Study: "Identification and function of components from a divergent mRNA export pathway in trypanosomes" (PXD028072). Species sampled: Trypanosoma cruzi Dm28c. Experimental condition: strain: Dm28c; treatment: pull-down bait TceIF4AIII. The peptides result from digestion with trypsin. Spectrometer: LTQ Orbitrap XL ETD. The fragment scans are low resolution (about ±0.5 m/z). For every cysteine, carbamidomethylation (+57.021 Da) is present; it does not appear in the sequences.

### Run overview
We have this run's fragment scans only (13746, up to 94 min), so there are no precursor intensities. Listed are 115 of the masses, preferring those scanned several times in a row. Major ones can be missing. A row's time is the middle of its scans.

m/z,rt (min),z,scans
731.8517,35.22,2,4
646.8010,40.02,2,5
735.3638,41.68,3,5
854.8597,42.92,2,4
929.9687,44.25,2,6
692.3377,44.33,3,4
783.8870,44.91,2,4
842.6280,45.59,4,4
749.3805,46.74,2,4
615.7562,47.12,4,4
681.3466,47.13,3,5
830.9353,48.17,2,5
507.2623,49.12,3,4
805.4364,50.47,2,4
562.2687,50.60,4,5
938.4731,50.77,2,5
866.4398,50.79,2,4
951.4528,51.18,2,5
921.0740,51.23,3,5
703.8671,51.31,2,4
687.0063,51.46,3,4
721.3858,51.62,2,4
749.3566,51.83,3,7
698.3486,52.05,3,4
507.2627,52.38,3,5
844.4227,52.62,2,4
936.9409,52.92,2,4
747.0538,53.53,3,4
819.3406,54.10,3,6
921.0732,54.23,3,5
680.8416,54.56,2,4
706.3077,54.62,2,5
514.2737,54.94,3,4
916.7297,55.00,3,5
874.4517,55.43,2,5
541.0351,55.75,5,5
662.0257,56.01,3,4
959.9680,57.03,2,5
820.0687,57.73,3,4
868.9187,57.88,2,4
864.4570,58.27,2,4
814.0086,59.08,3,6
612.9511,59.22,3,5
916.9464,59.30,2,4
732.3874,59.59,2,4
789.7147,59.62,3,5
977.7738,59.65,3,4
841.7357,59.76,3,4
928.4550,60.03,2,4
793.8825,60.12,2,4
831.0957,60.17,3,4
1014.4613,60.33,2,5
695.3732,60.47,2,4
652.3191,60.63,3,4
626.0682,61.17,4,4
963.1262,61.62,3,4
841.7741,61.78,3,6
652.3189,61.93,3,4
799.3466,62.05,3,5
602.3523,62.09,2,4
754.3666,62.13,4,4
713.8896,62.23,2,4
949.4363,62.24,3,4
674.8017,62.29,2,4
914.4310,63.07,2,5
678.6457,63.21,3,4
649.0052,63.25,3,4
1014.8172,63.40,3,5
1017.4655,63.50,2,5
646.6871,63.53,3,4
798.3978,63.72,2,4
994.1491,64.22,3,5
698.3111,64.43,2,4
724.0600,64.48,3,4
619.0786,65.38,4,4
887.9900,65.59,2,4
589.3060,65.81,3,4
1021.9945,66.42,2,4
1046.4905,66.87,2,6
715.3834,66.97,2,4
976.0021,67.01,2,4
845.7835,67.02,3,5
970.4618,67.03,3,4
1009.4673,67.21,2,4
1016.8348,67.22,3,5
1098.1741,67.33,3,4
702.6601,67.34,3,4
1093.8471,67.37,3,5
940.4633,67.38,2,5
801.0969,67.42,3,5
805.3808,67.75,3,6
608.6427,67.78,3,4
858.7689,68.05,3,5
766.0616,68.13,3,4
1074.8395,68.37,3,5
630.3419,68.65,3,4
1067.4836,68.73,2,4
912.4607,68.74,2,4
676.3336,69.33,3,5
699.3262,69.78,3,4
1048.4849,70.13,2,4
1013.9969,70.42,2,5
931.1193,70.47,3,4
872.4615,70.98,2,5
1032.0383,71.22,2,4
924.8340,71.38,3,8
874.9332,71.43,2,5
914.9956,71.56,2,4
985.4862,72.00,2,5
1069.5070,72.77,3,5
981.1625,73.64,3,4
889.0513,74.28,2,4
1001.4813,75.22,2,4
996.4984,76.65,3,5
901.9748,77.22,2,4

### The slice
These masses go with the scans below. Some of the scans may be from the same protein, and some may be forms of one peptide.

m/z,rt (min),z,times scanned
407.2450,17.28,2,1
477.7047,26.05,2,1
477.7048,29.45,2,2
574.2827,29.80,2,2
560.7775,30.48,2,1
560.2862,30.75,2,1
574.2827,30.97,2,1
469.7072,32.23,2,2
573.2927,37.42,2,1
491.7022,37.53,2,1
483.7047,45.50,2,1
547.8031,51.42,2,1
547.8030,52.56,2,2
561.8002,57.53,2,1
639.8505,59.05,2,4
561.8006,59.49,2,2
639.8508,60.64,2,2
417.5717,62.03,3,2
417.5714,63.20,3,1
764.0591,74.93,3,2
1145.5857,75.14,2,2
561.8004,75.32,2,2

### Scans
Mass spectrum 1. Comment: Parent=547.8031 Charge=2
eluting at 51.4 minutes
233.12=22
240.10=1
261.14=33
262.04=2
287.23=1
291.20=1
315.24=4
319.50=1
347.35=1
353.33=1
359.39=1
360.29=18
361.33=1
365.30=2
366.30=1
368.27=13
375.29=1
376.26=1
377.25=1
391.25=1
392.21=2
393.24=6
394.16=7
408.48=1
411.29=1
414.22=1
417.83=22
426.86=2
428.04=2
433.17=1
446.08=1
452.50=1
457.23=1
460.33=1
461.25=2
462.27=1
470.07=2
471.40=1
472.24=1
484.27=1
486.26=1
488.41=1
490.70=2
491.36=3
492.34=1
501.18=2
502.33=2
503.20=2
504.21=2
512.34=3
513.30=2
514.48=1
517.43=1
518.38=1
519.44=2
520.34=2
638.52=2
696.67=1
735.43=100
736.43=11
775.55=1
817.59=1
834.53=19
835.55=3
Assignments:
| m/z | ion |
|---|---|
| 735.43 | y6 |
| 261.14 | b2 |
| 233.12 | a2 |
| 417.83 | y7++ |
| 834.53 | y7 |
| 360.29 | b3 |
| 368.27 | y6++ |
| 736.43 | y6 13C |
| 835.55 | y7 13C |
| 491.36 | y4 |
| 638.52 | y5 |
| 492.34 | y4 13C |
| 361.33 | b3 13C |
Best hit: FIVPFTQSR
Confidence: 99%
From: Probable eukaryotic initiation factor 4A (TCDM_08391, V5ASE8)

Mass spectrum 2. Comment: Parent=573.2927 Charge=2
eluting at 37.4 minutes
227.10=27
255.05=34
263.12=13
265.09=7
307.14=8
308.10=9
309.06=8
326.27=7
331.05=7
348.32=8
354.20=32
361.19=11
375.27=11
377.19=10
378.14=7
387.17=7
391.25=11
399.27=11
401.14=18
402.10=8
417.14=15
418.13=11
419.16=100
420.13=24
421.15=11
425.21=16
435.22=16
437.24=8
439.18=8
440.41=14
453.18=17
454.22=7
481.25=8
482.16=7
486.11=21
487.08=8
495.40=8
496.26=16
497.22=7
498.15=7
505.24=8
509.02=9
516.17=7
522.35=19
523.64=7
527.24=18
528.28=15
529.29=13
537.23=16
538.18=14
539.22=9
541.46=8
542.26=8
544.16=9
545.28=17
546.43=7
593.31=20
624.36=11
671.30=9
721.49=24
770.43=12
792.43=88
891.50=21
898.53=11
Assignments:
| m/z | ion |
|---|---|
| 792.43 | y9 |
| 255.05 | b2 |
| 354.20 | b3 |
| 227.10 | a2 |
| 721.49 | y8 |
| 891.50 | y10 |
| 593.31 | y7 |
| 522.35 | y6 |
| 425.21 | b4 |
| 435.22 | y5 |
| 770.43 | a8 |
| 624.36 | b6 |
| 361.19 | y8++ |
| 348.32 | y4 |
| 505.24 | y6-NH3 |
| 326.27 | a3 |
Best hit: [Delta:H(2)C(2)]-DLVAQASSGSGK
Confidence: 85%
From: Probable eukaryotic initiation factor 4A (TCDM_08391, V5ASE8)

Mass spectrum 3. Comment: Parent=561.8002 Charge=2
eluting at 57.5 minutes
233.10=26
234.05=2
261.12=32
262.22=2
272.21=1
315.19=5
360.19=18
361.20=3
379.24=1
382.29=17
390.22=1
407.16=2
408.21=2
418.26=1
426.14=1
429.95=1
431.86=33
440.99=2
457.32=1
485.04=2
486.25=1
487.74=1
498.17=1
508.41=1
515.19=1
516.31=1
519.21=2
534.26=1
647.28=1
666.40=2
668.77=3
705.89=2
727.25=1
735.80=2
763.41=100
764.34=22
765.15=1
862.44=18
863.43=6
Compared with scan 1, the neutral mass is about 27.99 Da heavier. The peaks in common include scan 1's b2 and b3. Shifted by that mass, divided by the ion's charge: scan 1's y5 to 666.40, y6 to 763.41, y6++ to 382.29, y7 to 862.44, y7++ to 431.86.
Assignments:
| m/z | ion |
|---|---|
| 763.41 | y6 |
| 431.86 | y7++ |
| 261.12 | b2 |
| 233.10 | a2 |
| 764.34 | y6 13C |
| 360.19 | b3 |
| 862.44 | y7 |
| 382.29 | y6++ |
| 863.43 | y7 13C |
| 361.20 | b3 13C |
| 666.40 | y5 |
Best hit: FIVPFT[Formyl]QSR
Confidence: 55%
Not ruled out: FIVPFTQS[Formyl]R [30%]
Same sequence; the site is what is uncertain.
From: Probable eukaryotic initiation factor 4A (TCDM_08391, V5ASE8)

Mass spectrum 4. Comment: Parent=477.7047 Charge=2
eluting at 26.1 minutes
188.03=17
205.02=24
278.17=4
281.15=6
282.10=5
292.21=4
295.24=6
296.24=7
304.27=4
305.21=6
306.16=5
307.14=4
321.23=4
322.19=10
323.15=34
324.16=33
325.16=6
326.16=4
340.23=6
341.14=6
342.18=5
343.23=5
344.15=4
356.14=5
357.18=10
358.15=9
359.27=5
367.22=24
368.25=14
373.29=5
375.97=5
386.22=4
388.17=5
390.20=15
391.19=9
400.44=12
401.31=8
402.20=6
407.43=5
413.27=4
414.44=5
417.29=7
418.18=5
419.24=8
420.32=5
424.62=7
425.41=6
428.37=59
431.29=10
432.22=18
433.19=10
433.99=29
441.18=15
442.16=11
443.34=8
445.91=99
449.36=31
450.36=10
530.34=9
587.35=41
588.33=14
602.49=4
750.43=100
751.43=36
Assignments:
| m/z | ion |
|---|---|
| 750.43 | y6 |
| 587.35 | y5 |
| 751.43 | y6 13C |
| 449.36 | y7++ |
| 205.02 | b2 |
| 367.22 | y3 |
| 588.33 | b5 |
| 530.34 | y4 |
| 340.23 | a3 |
| 292.21 | y2-H2O |
Best hit: GM[Oxidation]YGYGYK
Confidence: 99%
From: Probable eukaryotic initiation factor 4A (TCDM_08391, V5ASE8)

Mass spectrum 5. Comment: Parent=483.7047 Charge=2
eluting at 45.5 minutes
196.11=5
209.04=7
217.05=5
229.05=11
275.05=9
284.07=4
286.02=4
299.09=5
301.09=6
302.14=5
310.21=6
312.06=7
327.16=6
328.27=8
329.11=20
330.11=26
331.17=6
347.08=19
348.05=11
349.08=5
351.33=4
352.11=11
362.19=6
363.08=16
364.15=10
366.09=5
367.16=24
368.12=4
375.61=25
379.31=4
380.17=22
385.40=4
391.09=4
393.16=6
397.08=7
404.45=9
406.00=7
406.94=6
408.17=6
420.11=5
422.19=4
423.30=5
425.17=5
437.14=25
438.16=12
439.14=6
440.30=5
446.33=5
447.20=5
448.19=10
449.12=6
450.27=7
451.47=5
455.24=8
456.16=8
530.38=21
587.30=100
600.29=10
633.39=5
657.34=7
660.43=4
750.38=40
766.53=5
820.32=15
Relative to scan 4, the neutral mass is about 12.00 Da heavier. The peaks in common include scan 4's y3, y4, y5 and y6. Moved by the same mass: that scan's b2 to 217.05, b5 to 600.29.
Assignments:
| m/z | ion |
|---|---|
| 587.30 | y5 |
| 750.38 | y6 |
| 437.14 | b4 |
| 375.61 | y6++ |
| 367.16 | y3 |
| 380.17 | b3 |
| 530.38 | y4 |
| 363.08 | b3-NH3 |
| 820.32 | b7 |
| 352.11 | a3 |
| 600.29 | b5 |
| 657.34 | b6 |
| 310.21 | y2 |
| 362.19 | b3-H2O |
| 217.05 | b2 |
| 368.12 | y3 13C |
Best hit: [Formyl]-GMYGYGYK
Confidence: 85%
From: Probable eukaryotic initiation factor 4A (TCDM_08391, V5ASE8)

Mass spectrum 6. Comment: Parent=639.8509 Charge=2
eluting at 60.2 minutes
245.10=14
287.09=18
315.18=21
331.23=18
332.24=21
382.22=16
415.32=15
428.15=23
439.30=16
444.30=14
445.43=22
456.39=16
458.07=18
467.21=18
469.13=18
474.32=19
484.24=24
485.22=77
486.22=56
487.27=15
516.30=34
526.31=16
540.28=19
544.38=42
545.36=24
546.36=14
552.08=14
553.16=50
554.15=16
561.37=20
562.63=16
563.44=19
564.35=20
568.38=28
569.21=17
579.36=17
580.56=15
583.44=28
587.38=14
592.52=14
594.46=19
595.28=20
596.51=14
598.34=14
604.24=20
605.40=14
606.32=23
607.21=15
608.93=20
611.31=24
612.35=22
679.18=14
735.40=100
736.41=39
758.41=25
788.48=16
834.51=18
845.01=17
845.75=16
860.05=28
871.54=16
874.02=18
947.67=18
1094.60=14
Relative to scan 1, the neutral mass is about 184.10 Da heavier. Recurring here: that scan's y6 and y7. Shifted by that mass: scan 1's b2 to 445.43 (b3 here), b3 to 544.38 (b4 here).
Assignments:
| m/z | ion |
|---|---|
| 735.40 | y6 |
| 553.16 | b9++ |
| 544.38 | b4 |
| 736.41 | y6 13C |
| 516.30 | a4 |
| 428.15 | b3-NH3 |
| 445.43 | b3 |
| 332.24 | b2 |
| 315.18 | b2-NH3 |
| 474.32 | y4-NH3 or y8++ |
| 947.67 | y8 |
| 834.51 | y7 |
| 788.48 | b6 |
| 871.54 | b7-H2O |
| 526.31 | b4-H2O |
| 1094.60 | y9 |
Best hit: [Formyl]-RFIVPFTQSR
Confidence: 85%
From: Probable eukaryotic initiation factor 4A (TCDM_08391, V5ASE8)

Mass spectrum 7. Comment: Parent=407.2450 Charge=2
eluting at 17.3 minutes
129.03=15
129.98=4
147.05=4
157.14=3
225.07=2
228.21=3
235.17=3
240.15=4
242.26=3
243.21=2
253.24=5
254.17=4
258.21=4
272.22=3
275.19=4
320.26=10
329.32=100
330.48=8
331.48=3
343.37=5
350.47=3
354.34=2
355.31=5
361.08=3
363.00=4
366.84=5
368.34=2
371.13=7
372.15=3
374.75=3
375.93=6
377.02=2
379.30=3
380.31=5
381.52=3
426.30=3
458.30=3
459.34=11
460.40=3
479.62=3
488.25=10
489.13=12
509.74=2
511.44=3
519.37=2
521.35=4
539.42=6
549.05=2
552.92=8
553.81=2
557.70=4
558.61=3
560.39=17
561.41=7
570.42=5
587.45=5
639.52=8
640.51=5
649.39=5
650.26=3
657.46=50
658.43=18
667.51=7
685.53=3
Assignments:
| m/z | ion |
|---|---|
| 329.32 | y6++ |
| 657.46 | y6 |
| 658.43 | y6 13C |
| 560.39 | y5 |
| 129.03 | a1 or y1-H2O |
| 459.34 | y4 |
| 320.26 | y6-H2O++ |
| 667.51 | b6 |
| 561.41 | y5 13C |
| 539.42 | b5 |
| 355.31 | b3 |
| 258.21 | y2-NH3 |
| 275.19 | y2 |
| 521.35 | b5-H2O |
| 460.40 | y4 13C |
| 426.30 | b4 |
| 157.14 | b1 |
Best hit: [Formyl]-KPTAIQK
Confidence: 90%
From: Probable eukaryotic initiation factor 4A (TCDM_08391, V5ASE8)

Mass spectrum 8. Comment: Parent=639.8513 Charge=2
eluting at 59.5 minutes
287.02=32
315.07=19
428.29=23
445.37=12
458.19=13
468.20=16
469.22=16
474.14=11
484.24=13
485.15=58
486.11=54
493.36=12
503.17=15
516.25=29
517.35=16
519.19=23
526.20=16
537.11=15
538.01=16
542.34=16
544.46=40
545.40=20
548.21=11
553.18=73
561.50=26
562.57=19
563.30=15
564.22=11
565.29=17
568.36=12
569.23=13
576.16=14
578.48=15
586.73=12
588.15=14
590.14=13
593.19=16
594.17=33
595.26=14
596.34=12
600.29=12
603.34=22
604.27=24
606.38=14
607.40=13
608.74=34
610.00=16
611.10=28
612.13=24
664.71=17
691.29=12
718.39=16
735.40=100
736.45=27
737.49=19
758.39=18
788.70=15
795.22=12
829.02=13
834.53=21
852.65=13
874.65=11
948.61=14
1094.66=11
Same precursor as scan 6. Recurring here: that scan's b3, b4, b6, b9++, y6, y7 and y9.
Assignments:
| m/z | ion |
|---|---|
| 735.40 | y6 |
| 553.18 | b9++ |
| 544.46 | b4 |
| 736.45 | y6 13C |
| 428.29 | b3-NH3 |
| 834.53 | y7 |
| 315.07 | b2-NH3 |
| 788.70 | b6 |
| 445.37 | b3 |
| 1094.66 | y9 |
Best hit: [Formyl]-RFIVPFTQSR
Confidence: 80%
From: Probable eukaryotic initiation factor 4A (TCDM_08391, V5ASE8), if the peptide is right

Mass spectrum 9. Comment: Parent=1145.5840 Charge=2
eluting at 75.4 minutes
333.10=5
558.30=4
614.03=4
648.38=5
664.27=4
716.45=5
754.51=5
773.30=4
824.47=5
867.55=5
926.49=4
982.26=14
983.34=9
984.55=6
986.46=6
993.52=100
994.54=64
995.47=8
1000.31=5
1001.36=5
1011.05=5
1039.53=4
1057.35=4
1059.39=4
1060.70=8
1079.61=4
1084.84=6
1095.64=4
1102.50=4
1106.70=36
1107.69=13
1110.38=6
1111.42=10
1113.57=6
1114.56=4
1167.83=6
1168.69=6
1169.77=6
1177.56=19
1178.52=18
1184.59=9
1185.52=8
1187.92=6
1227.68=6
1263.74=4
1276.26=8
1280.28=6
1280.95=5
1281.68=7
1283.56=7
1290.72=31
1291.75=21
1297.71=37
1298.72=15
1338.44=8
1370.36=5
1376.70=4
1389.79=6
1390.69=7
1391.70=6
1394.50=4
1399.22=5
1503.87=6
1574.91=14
Assignments:
| m/z | ion |
|---|---|
| 993.52 | y9 |
| 994.54 | y9 13C |
| 1297.71 | b12 |
| 1106.70 | y10 |
| 1290.72 | y12 |
| 1291.75 | y12 13C |
| 1177.56 | y11 |
| 1178.52 | y11 13C |
| 1298.72 | b12 13C |
| 1574.91 | y15 |
| 1107.69 | y10 13C |
| 1184.59 | b11 |
| 1185.52 | b11 13C |
| 1389.79 | y13 |
| 1113.57 | b10 |
| 1503.87 | y14 |
| 716.45 | b6 |
| 648.38 | y6 |
| 1095.64 | b10-H2O |
| 1376.70 | b13-H2O |
| 1114.56 | b10 13C |
Best hit: EETDIQANVLAIPTFEAMGLK
Confidence: 90%
From: Probable eukaryotic initiation factor 4A (TCDM_08391, V5ASE8)

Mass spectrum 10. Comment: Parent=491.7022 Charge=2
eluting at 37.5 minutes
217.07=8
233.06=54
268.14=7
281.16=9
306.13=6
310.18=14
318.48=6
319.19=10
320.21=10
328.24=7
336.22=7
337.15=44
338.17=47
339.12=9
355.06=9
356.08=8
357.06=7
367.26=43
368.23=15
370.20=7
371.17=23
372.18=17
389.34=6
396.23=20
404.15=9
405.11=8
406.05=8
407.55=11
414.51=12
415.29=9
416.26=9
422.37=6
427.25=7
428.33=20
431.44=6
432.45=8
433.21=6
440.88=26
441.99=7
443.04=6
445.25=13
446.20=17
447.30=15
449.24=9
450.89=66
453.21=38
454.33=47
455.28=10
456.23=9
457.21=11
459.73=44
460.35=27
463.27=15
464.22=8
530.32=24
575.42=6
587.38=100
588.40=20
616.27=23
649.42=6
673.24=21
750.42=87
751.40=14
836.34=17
Relative to scan 5, this peptide measures about 16.00 Da heavier. Shared peaks include that scan's y2, y3, y4, y5 and y6. Shifted by that mass: scan 5's b2 to 233.06, b3 to 396.23, b4 to 453.21, b5 to 616.27, b6 to 673.24.
Assignments:
| m/z | ion |
|---|---|
| 587.38 | y5 |
| 750.42 | y6 |
| 233.06 | b2 |
| 367.26 | y3 |
| 453.21 | b4 |
| 530.32 | y4 |
| 616.27 | b5 |
| 673.24 | b6 |
| 588.40 | y5 13C |
| 396.23 | b3 |
| 836.34 | b7 |
| 310.18 | y2 |
| 751.40 | y6 13C |
| 449.24 | y7++ |
Best hit: [Formyl]-GM[Oxidation]YGYGYK
Confidence: 90%
From: Probable eukaryotic initiation factor 4A (TCDM_08391, V5ASE8)

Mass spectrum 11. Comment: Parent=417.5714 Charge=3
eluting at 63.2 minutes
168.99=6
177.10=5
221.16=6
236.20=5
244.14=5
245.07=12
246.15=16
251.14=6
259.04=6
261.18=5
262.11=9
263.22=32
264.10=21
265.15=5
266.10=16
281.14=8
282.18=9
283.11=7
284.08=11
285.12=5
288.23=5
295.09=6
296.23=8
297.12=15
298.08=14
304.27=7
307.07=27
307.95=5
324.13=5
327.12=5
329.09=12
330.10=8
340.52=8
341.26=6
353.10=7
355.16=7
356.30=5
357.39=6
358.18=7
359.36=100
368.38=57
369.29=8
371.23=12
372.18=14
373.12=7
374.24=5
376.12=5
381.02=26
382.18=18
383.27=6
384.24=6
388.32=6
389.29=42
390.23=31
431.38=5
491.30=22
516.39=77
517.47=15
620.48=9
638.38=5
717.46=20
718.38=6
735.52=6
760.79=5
Relative to scan 6, this peptide measures about 27.99 Da lighter. The peaks in common include scan 6's y6. Moved by the same mass: scan 6's b2 to 304.27, b4 to 516.39.
Assignments:
| m/z | ion |
|---|---|
| 359.36 | y6-H2O++ |
| 516.39 | b4 |
| 368.38 | y6++ |
| 389.29 | a3 |
| 307.07 | b5++ |
| 381.02 | b6++ |
| 491.30 | y4 |
| 246.15 | y4++ |
| 517.47 | b4 13C |
| 245.07 | y2-NH3 |
| 262.11 | y2 |
| 304.27 | b2 |
| 735.52 | y6 |
| 244.14 | y2-H2O |
| 431.38 | b7++ |
| 638.38 | y5 |
Best hit: RFIVPFTQSR
Confidence: 99%
From: Probable eukaryotic initiation factor 4A (TCDM_08391, V5ASE8)

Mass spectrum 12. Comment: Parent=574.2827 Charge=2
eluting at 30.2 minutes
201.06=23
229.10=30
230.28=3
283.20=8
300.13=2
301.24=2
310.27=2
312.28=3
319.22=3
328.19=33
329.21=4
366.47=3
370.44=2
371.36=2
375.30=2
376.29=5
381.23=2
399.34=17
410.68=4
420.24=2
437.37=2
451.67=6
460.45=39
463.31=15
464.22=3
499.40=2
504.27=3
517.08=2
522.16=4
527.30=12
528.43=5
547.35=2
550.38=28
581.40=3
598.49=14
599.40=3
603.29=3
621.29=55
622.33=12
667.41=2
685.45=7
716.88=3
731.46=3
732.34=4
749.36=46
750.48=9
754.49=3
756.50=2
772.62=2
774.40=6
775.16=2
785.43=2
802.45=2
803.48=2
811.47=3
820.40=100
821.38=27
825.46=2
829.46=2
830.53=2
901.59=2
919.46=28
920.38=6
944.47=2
Assignments:
| m/z | ion |
|---|---|
| 820.40 | y9 |
| 621.29 | y7 |
| 749.36 | y8 |
| 460.45 | y10++ |
| 328.19 | b3 |
| 229.10 | b2 |
| 919.46 | y10 |
| 550.38 | y6 |
| 821.38 | y9 13C |
| 201.06 | a2 |
| 399.34 | b4 |
| 463.31 | y5 |
| 598.49 | b6 |
| 527.30 | b5 |
| 622.33 | y7 13C |
| 750.48 | y8 13C |
| 685.45 | b7 |
| 920.38 | y10 13C |
| 376.29 | y4 |
| 528.43 | b5 13C |
| 732.34 | y8-NH3 |
| 410.68 | y9++ |
| 319.22 | y3 |
| 754.49 | b8-H2O |
| 599.40 | b6 13C |
| 603.29 | y7-H2O |
| 581.40 | b6-NH3 |
| 811.47 | b9-H2O |
| 464.22 | y5 13C |
| 300.13 | a3 |
| 375.30 | y8++ |
| 310.27 | b3-H2O |
| 499.40 | a5 |
| 667.41 | b7-H2O |
| 829.46 | b9 |
| 944.47 | b10 |
| 381.23 | b4-H2O |
Best hit: DLVAQASSGS[Formyl]GK
Confidence: 90%
From: Probable eukaryotic initiation factor 4A (TCDM_08391, V5ASE8)

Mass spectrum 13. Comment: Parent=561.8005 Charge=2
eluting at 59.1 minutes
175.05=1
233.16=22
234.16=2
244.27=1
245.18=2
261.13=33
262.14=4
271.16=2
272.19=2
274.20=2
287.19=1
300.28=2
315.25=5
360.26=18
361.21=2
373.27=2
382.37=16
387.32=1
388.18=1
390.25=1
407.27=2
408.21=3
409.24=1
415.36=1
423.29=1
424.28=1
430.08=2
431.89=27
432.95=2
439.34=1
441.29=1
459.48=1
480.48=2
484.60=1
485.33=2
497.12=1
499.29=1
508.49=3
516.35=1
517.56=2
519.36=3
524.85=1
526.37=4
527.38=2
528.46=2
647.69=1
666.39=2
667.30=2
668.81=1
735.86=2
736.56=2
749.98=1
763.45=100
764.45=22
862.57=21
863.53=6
Against scan 1, this peptide measures about 27.99 Da heavier. Shared peaks include scan 1's b2 and b3. Shifted by that mass, divided by the ion's charge: scan 1's y4 to 519.36, y5 to 666.39, y6 to 763.45, y6++ to 382.37, y7 to 862.57.
Assignments:
| m/z | ion |
|---|---|
| 763.45 | y6 |
| 261.13 | b2 |
| 431.89 | y7++ |
| 764.45 | y6 13C |
| 233.16 | a2 |
| 862.57 | y7 |
| 360.26 | b3 |
| 382.37 | y6++ |
| 863.53 | y7 13C |
| 519.36 | y4 |
| 666.39 | y5 |
| 361.21 | b3 13C |
Best hit: FIVPFT[Formyl]QSR
Confidence: 90%
From: Probable eukaryotic initiation factor 4A (TCDM_08391, V5ASE8)

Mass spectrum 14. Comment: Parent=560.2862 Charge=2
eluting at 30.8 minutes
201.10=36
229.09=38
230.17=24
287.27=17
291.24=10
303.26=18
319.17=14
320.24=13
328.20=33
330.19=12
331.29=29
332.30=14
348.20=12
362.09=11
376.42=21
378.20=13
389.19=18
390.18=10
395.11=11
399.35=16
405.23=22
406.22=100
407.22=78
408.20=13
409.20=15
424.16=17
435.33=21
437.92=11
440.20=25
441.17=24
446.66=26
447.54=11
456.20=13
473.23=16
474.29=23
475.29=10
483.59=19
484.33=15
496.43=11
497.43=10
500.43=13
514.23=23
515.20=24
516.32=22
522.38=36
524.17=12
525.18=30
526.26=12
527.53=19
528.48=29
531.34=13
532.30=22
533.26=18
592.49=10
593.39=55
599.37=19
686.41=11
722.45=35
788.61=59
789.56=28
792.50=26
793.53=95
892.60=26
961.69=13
Against scan 2, this peptide measures about 26.01 Da lighter. Shared peaks include that scan's y4, y5, y6, y7 and y9. Shifted by that mass: scan 2's b2 to 229.09, b3 to 328.20, b4 to 399.35.
Assignments:
| m/z | ion |
|---|---|
| 593.39 | y7 |
| 229.09 | b2 |
| 522.38 | y6 |
| 201.10 | a2 |
| 328.20 | b3 |
| 331.29 | y4-NH3 |
| 792.50 | y9 |
| 435.33 | y5 |
| 399.35 | b4 |
| 348.20 | y4 |
| 291.24 | y3 |
Best hit: DLVAQASSGSGK
Confidence: 99%
From: Probable eukaryotic initiation factor 4A (TCDM_08391, V5ASE8)

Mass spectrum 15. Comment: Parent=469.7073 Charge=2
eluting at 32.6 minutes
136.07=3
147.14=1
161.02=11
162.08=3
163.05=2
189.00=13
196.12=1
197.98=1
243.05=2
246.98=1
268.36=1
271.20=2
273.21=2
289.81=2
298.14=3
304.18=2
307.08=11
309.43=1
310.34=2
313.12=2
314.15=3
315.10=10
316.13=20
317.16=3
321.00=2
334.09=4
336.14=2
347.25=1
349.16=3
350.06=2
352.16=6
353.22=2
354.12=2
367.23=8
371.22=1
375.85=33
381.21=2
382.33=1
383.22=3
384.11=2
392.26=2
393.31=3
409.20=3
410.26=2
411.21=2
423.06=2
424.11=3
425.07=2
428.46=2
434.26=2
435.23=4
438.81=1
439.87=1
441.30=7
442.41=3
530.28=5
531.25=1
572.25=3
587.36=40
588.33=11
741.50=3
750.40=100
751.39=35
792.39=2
Relative to scan 4, this peptide measures about 15.99 Da lighter. The peaks in common include scan 4's y3, y4, y5 and y6. Shifted by that mass, divided by the ion's charge: scan 4's b2 to 189.00, b5 to 572.25, y7++ to 441.30.
Assignments:
| m/z | ion |
|---|---|
| 750.40 | y6 |
| 587.36 | y5 |
| 751.39 | y6 13C |
| 375.85 | y6++ |
| 189.00 | b2 |
| 588.33 | y5 13C |
| 161.02 | a2 |
| 367.23 | y3 |
| 441.30 | y7++ |
| 352.16 | b3 |
| 530.28 | y4 |
| 334.09 | b3-H2O |
| 349.16 | y3-H2O |
| 409.20 | b4 |
| 572.25 | b5 |
| 136.07 | immonium Y |
| 353.22 | b3 13C |
| 531.25 | y4 13C |
Best hit: GMYGYGYK
Confidence: 99%
From: Probable eukaryotic initiation factor 4A (TCDM_08391, V5ASE8)

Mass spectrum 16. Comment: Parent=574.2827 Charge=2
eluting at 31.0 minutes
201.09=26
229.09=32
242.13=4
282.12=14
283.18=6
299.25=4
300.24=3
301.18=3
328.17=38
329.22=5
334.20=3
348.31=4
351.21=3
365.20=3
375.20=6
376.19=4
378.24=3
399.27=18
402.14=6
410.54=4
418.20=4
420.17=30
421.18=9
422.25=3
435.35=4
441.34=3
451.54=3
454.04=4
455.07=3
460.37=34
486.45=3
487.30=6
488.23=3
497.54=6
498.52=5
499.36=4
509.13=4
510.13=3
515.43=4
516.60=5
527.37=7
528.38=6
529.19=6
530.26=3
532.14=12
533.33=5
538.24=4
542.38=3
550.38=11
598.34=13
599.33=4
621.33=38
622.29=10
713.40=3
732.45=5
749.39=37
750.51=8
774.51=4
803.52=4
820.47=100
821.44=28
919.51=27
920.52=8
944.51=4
The same precursor as scan 12. A modification may sit on another residue here, which would move the fragments between the two sites. The peaks in common include scan 12's b6, b10, y6, y7, y8, y9, y10 and y10++.
Assignments:
| m/z | ion |
|---|---|
| 820.47 | y9 |
| 621.33 | y7 |
| 328.17 | b3 |
| 749.39 | y8 |
| 460.37 | y10++ |
| 229.09 | b2 |
| 821.44 | y9 13C |
| 919.51 | y10 |
| 201.09 | a2 |
| 399.27 | b4 |
| 598.34 | b6 |
| 550.38 | y6 |
| 622.29 | y7 13C |
| 920.52 | y10 13C |
| 750.51 | y8 13C |
| 527.37 | b5 |
| 732.45 | y8-NH3 |
| 348.31 | y4 |
| 944.51 | b10 |
| 599.33 | b6 13C |
| 418.20 | y5-NH3 |
| 435.35 | y5 |
| 713.40 | b7 |
Best hit: DLVAQAS[Formyl]SGSGK
Confidence: 85%
From: Probable eukaryotic initiation factor 4A (TCDM_08391, V5ASE8)

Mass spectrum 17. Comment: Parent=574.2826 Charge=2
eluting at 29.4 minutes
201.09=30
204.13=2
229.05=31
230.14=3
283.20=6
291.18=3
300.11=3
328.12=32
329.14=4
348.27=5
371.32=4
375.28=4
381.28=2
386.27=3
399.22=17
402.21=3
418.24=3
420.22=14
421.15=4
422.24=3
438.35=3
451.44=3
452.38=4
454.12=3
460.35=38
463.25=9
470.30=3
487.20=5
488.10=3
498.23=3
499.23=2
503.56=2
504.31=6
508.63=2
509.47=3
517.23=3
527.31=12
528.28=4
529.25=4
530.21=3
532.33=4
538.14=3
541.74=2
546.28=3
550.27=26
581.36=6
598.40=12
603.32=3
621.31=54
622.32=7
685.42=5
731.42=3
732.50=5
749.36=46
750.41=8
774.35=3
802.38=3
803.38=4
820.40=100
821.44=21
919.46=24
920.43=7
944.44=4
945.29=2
Same precursor as scan 12. A modification may sit on another residue here, which would move the fragments between the two sites. The peaks in common include scan 12's b10, y5, y6, y7, y8, y9, y10 and y10++.
Assignments:
| m/z | ion |
|---|---|
| 820.40 | y9 |
| 621.31 | y7 |
| 749.36 | y8 |
| 460.35 | y10++ |
| 328.12 | b3 |
| 229.05 | b2 |
| 201.09 | a2 |
| 550.27 | y6 |
| 919.46 | y10 |
| 821.44 | y9 13C |
| 399.22 | b4 |
| 598.40 | b6 |
| 527.31 | b5 |
| 463.25 | y5 |
| 750.41 | y8 13C |
| 920.43 | y10 13C |
| 622.32 | y7 13C |
| 581.36 | b6-NH3 |
| 685.42 | b7 |
| 348.27 | y4 |
| 528.28 | b5 13C |
| 803.38 | y9-NH3 |
| 944.44 | b10 |
| 371.32 | a4 |
| 532.33 | y6-H2O |
| 300.11 | a3 |
| 291.18 | y3 |
| 802.38 | y9-H2O |
| 731.42 | y8-H2O |
| 603.32 | y7-H2O |
| 381.28 | b4-H2O |
| 945.29 | b10 13C |
| 204.13 | y2 |
Best hit: DLVAQASS[Formyl]GSGK
Confidence: 85%
From: Probable eukaryotic initiation factor 4A (TCDM_08391, V5ASE8)

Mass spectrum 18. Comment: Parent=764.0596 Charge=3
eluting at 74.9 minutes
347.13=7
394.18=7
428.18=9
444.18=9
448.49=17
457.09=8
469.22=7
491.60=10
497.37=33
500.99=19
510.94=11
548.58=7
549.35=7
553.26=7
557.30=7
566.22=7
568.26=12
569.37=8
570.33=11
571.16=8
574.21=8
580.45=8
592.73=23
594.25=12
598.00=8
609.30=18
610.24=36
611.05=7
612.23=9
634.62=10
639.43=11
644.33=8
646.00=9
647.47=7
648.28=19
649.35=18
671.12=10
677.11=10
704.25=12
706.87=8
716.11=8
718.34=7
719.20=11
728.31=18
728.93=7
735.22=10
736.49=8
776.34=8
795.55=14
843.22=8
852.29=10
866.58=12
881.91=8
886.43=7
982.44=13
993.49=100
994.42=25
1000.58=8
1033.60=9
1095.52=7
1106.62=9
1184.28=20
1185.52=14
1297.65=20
Same neutral mass as scan 9, at another charge and at about the same time. The peaks in common include scan 9's b6, b12, y6, y9 and y10.
Assignments:
| m/z | ion |
|---|---|
| 993.49 | y9 |
| 497.37 | y9++ |
| 994.42 | y9 13C |
| 592.73 | b11++ |
| 1297.65 | b12 |
| 648.28 | y6 |
| 795.55 | y7 |
| 982.44 | b9-H2O |
| 852.29 | y16++ |
| 1106.62 | y10 |
| 646.00 | y12++ |
| 457.09 | b4-H2O |
| 1000.58 | b9 |
| 716.11 | b6 |
| 580.45 | y11-H2O++ |
| 886.43 | b16++ |
| 557.30 | b10++ |
| 1095.52 | b10-H2O |
Best hit: EETDIQANVLAIPTFEAMGLK
Confidence: 90%
From: Probable eukaryotic initiation factor 4A (TCDM_08391, V5ASE8)

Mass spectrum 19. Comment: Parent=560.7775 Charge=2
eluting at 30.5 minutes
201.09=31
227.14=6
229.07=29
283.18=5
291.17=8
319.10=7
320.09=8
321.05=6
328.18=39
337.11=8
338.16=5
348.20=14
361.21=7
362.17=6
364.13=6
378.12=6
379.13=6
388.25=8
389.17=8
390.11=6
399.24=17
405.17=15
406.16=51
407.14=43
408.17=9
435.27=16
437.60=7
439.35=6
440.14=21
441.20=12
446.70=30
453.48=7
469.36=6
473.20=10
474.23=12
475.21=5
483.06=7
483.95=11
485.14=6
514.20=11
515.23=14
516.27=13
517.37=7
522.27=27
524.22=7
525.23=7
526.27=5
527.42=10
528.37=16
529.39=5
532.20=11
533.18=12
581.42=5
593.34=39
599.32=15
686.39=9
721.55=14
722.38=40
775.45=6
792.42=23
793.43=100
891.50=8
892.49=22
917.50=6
Relative to scan 14, the neutral mass is about 0.98 Da heavier. Recurring here: that scan's b2, b3, b4, y3, y4, y5, y6 and y7.
Assignments:
| m/z | ion |
|---|---|
| 793.43 | y9 |
| 722.38 | y8 |
| 328.18 | b3 |
| 593.34 | y7 |
| 201.09 | a2 |
| 446.70 | y10++ |
| 229.07 | b2 |
| 522.27 | y6 |
| 892.49 | y10 |
| 399.24 | b4 |
| 528.37 | b5 |
| 435.27 | y5 |
| 599.32 | b6 |
| 348.20 | y4 |
| 686.39 | b7 |
| 291.17 | y3 |
| 775.45 | y9-H2O |
| 917.50 | b10 |
| 529.39 | b5 13C |
| 581.42 | b6-H2O |
Best hit: DLVAQ[Deamidated]ASSGSGK
Confidence: 99%
From: Probable eukaryotic initiation factor 4A (TCDM_08391, V5ASE8)

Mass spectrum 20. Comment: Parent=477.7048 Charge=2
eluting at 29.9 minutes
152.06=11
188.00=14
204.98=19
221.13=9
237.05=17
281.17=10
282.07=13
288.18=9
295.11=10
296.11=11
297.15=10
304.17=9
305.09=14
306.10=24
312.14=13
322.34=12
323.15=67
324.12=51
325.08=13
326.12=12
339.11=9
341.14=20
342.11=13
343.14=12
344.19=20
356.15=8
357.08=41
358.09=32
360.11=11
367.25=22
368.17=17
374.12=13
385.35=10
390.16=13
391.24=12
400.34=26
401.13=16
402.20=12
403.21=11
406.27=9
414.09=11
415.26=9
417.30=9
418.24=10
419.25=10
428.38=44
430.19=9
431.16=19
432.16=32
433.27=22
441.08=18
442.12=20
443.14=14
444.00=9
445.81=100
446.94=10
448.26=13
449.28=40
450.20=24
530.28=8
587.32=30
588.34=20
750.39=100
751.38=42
Same precursor as scan 4, but 4 min later. Shared peaks include that scan's y3, y4, y5, y6 and y7++.
Assignments:
| m/z | ion |
|---|---|
| 750.39 | y6 |
| 751.38 | y6 13C |
| 449.28 | y7++ |
| 587.32 | y5 |
| 367.25 | y3 |
| 368.17 | b3 |
| 530.28 | y4 |
Best hit: GM[Oxidation]YGYGYK
Confidence: 99%
From: Probable eukaryotic initiation factor 4A (TCDM_08391, V5ASE8)

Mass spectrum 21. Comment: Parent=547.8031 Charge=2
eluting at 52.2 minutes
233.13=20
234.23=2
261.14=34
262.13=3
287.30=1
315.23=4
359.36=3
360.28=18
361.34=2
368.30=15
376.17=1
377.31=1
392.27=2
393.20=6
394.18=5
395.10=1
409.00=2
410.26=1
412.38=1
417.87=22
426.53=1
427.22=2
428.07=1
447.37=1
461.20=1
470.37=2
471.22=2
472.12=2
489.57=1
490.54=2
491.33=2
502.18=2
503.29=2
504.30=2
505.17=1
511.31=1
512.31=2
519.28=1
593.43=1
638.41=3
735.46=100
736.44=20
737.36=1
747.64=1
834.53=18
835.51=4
Same precursor as scan 1. Shared peaks include that scan's b2, b3, y4, y5, y6, y6++, y7 and y7++.
Assignments:
| m/z | ion |
|---|---|
| 735.46 | y6 |
| 261.14 | b2 |
| 417.87 | y7++ |
| 736.44 | y6 13C |
| 233.13 | a2 |
| 360.28 | b3 |
| 834.53 | y7 |
| 368.30 | y6++ |
| 835.51 | y7 13C |
| 638.41 | y5 |
| 359.36 | y6-H2O++ |
| 491.33 | y4 |
| 361.34 | b3 13C |
Best hit: FIVPFTQSR
Confidence: 99%
From: Probable eukaryotic initiation factor 4A (TCDM_08391, V5ASE8)

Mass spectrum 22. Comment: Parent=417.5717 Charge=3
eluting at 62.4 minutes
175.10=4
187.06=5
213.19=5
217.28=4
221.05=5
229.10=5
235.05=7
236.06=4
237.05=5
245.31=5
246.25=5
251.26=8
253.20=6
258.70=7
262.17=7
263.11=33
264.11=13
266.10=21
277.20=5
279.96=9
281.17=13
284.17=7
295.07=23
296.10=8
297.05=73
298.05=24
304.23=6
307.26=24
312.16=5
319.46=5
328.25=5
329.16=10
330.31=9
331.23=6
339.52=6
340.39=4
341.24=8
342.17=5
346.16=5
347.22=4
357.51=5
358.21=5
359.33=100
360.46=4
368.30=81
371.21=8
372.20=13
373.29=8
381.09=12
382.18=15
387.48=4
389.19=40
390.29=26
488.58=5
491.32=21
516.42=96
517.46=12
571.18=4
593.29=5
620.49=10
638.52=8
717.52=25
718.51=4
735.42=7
The same precursor as scan 11. Shared peaks include that scan's b4, b5++, b6++, y2, y4, y5, y6 and y6++.
Assignments:
| m/z | ion |
|---|---|
| 359.33 | y6-H2O++ |
| 516.42 | b4 |
| 368.30 | y6++ |
| 389.19 | a3 |
| 307.26 | b5++ |
| 491.32 | y4 |
| 381.09 | b6++ |
| 517.46 | b4 13C |
| 638.52 | y5 |
| 735.42 | y6 |
| 262.17 | y2 |
| 304.23 | b2 |
| 175.10 | y1 |
Best hit: RFIVPFTQSR
Confidence: 99%
From: Probable eukaryotic initiation factor 4A (TCDM_08391, V5ASE8)

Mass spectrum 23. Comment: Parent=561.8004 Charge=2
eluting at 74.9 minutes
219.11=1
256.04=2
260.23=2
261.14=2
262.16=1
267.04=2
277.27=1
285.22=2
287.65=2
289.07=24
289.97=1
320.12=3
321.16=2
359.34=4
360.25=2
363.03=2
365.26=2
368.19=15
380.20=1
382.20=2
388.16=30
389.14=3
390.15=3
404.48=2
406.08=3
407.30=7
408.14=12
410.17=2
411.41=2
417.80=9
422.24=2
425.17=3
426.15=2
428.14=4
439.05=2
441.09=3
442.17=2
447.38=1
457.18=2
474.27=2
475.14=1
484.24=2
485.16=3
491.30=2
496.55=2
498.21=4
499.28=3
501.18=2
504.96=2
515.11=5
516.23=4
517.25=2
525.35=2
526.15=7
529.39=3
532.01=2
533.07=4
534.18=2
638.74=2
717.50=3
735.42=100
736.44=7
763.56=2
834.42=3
Against scan 1, this peptide measures about 27.99 Da heavier. The peaks in common include scan 1's y6, y6++, y7 and y7++. Shifted by that mass: that scan's b2 to 289.07, b3 to 388.16.
Assignments:
| m/z | ion |
|---|---|
| 735.42 | y6 |
| 388.16 | b3 |
| 289.07 | b2 |
| 368.19 | y6++ |
| 417.80 | y7++ |
| 736.44 | y6 13C |
| 389.14 | b3 13C |
| 390.15 | y3 |
| 834.42 | y7 |
| 485.16 | b4 |
| 261.14 | a2 |
Best hit: [Formyl]-FIVPFTQSR
Confidence: 85%
From: Probable eukaryotic initiation factor 4A (TCDM_08391, V5ASE8)

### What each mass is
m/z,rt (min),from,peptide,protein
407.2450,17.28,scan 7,[Formyl]-KPTAIQK,Probable eukaryotic initiation factor 4A (V5ASE8)
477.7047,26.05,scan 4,GM[Oxidation]YGYGYK,Probable eukaryotic initiation factor 4A (V5ASE8)
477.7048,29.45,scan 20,GM[Oxidation]YGYGYK,Probable eukaryotic initiation factor 4A (V5ASE8)
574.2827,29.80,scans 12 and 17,DLVAQASSGS[Formyl]GK,Probable eukaryotic initiation factor 4A (V5ASE8)
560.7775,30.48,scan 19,DLVAQ[Deamidated]ASSGSGK,Probable eukaryotic initiation factor 4A (V5ASE8)
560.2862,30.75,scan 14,DLVAQASSGSGK,Probable eukaryotic initiation factor 4A (V5ASE8)
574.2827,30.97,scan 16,DLVAQAS[Formyl]SGSGK,Probable eukaryotic initiation factor 4A (V5ASE8)
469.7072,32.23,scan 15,GMYGYGYK,Probable eukaryotic initiation factor 4A (V5ASE8)
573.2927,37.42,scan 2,[Delta:H(2)C(2)]-DLVAQASSGSGK,Probable eukaryotic initiation factor 4A (V5ASE8)
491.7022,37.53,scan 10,[Formyl]-GM[Oxidation]YGYGYK,Probable eukaryotic initiation factor 4A (V5ASE8)
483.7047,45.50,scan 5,[Formyl]-GMYGYGYK,Probable eukaryotic initiation factor 4A (V5ASE8)
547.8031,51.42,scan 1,FIVPFTQSR,Probable eukaryotic initiation factor 4A (V5ASE8)
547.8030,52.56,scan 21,FIVPFTQSR,Probable eukaryotic initiation factor 4A (V5ASE8)
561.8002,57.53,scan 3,FIVPFT[Formyl]QSR (site uncertain),Probable eukaryotic initiation factor 4A (V5ASE8)
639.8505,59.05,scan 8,[Formyl]-RFIVPFTQSR (uncertain),"Probable eukaryotic initiation factor 4A (V5ASE8), if the peptide is right"
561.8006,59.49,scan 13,FIVPFT[Formyl]QSR,Probable eukaryotic initiation factor 4A (V5ASE8)
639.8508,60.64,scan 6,[Formyl]-RFIVPFTQSR,Probable eukaryotic initiation factor 4A (V5ASE8)
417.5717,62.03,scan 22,RFIVPFTQSR,Probable eukaryotic initiation factor 4A (V5ASE8)
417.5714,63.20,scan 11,RFIVPFTQSR,Probable eukaryotic initiation factor 4A (V5ASE8)
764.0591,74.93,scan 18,EETDIQANVLAIPTFEAMGLK,Probable eukaryotic initiation factor 4A (V5ASE8)
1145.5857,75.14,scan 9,EETDIQANVLAIPTFEAMGLK,Probable eukaryotic initiation factor 4A (V5ASE8)
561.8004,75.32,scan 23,[Formyl]-FIVPFTQSR,Probable eukaryotic initiation factor 4A (V5ASE8)

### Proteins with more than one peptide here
- Scans 1, 2, 3, 4, 5, 6, 7, 9, 10, 11, 12, 13, 14, 15, 16, 17, 18, 19, 20, 21, 22 and 23: 6 peptides of Probable eukaryotic initiation factor 4A (TCDM_08391, V5ASE8). These scans cover residues 11-31 and 37-73 of its 395 residues. Scan 8 may belong here too.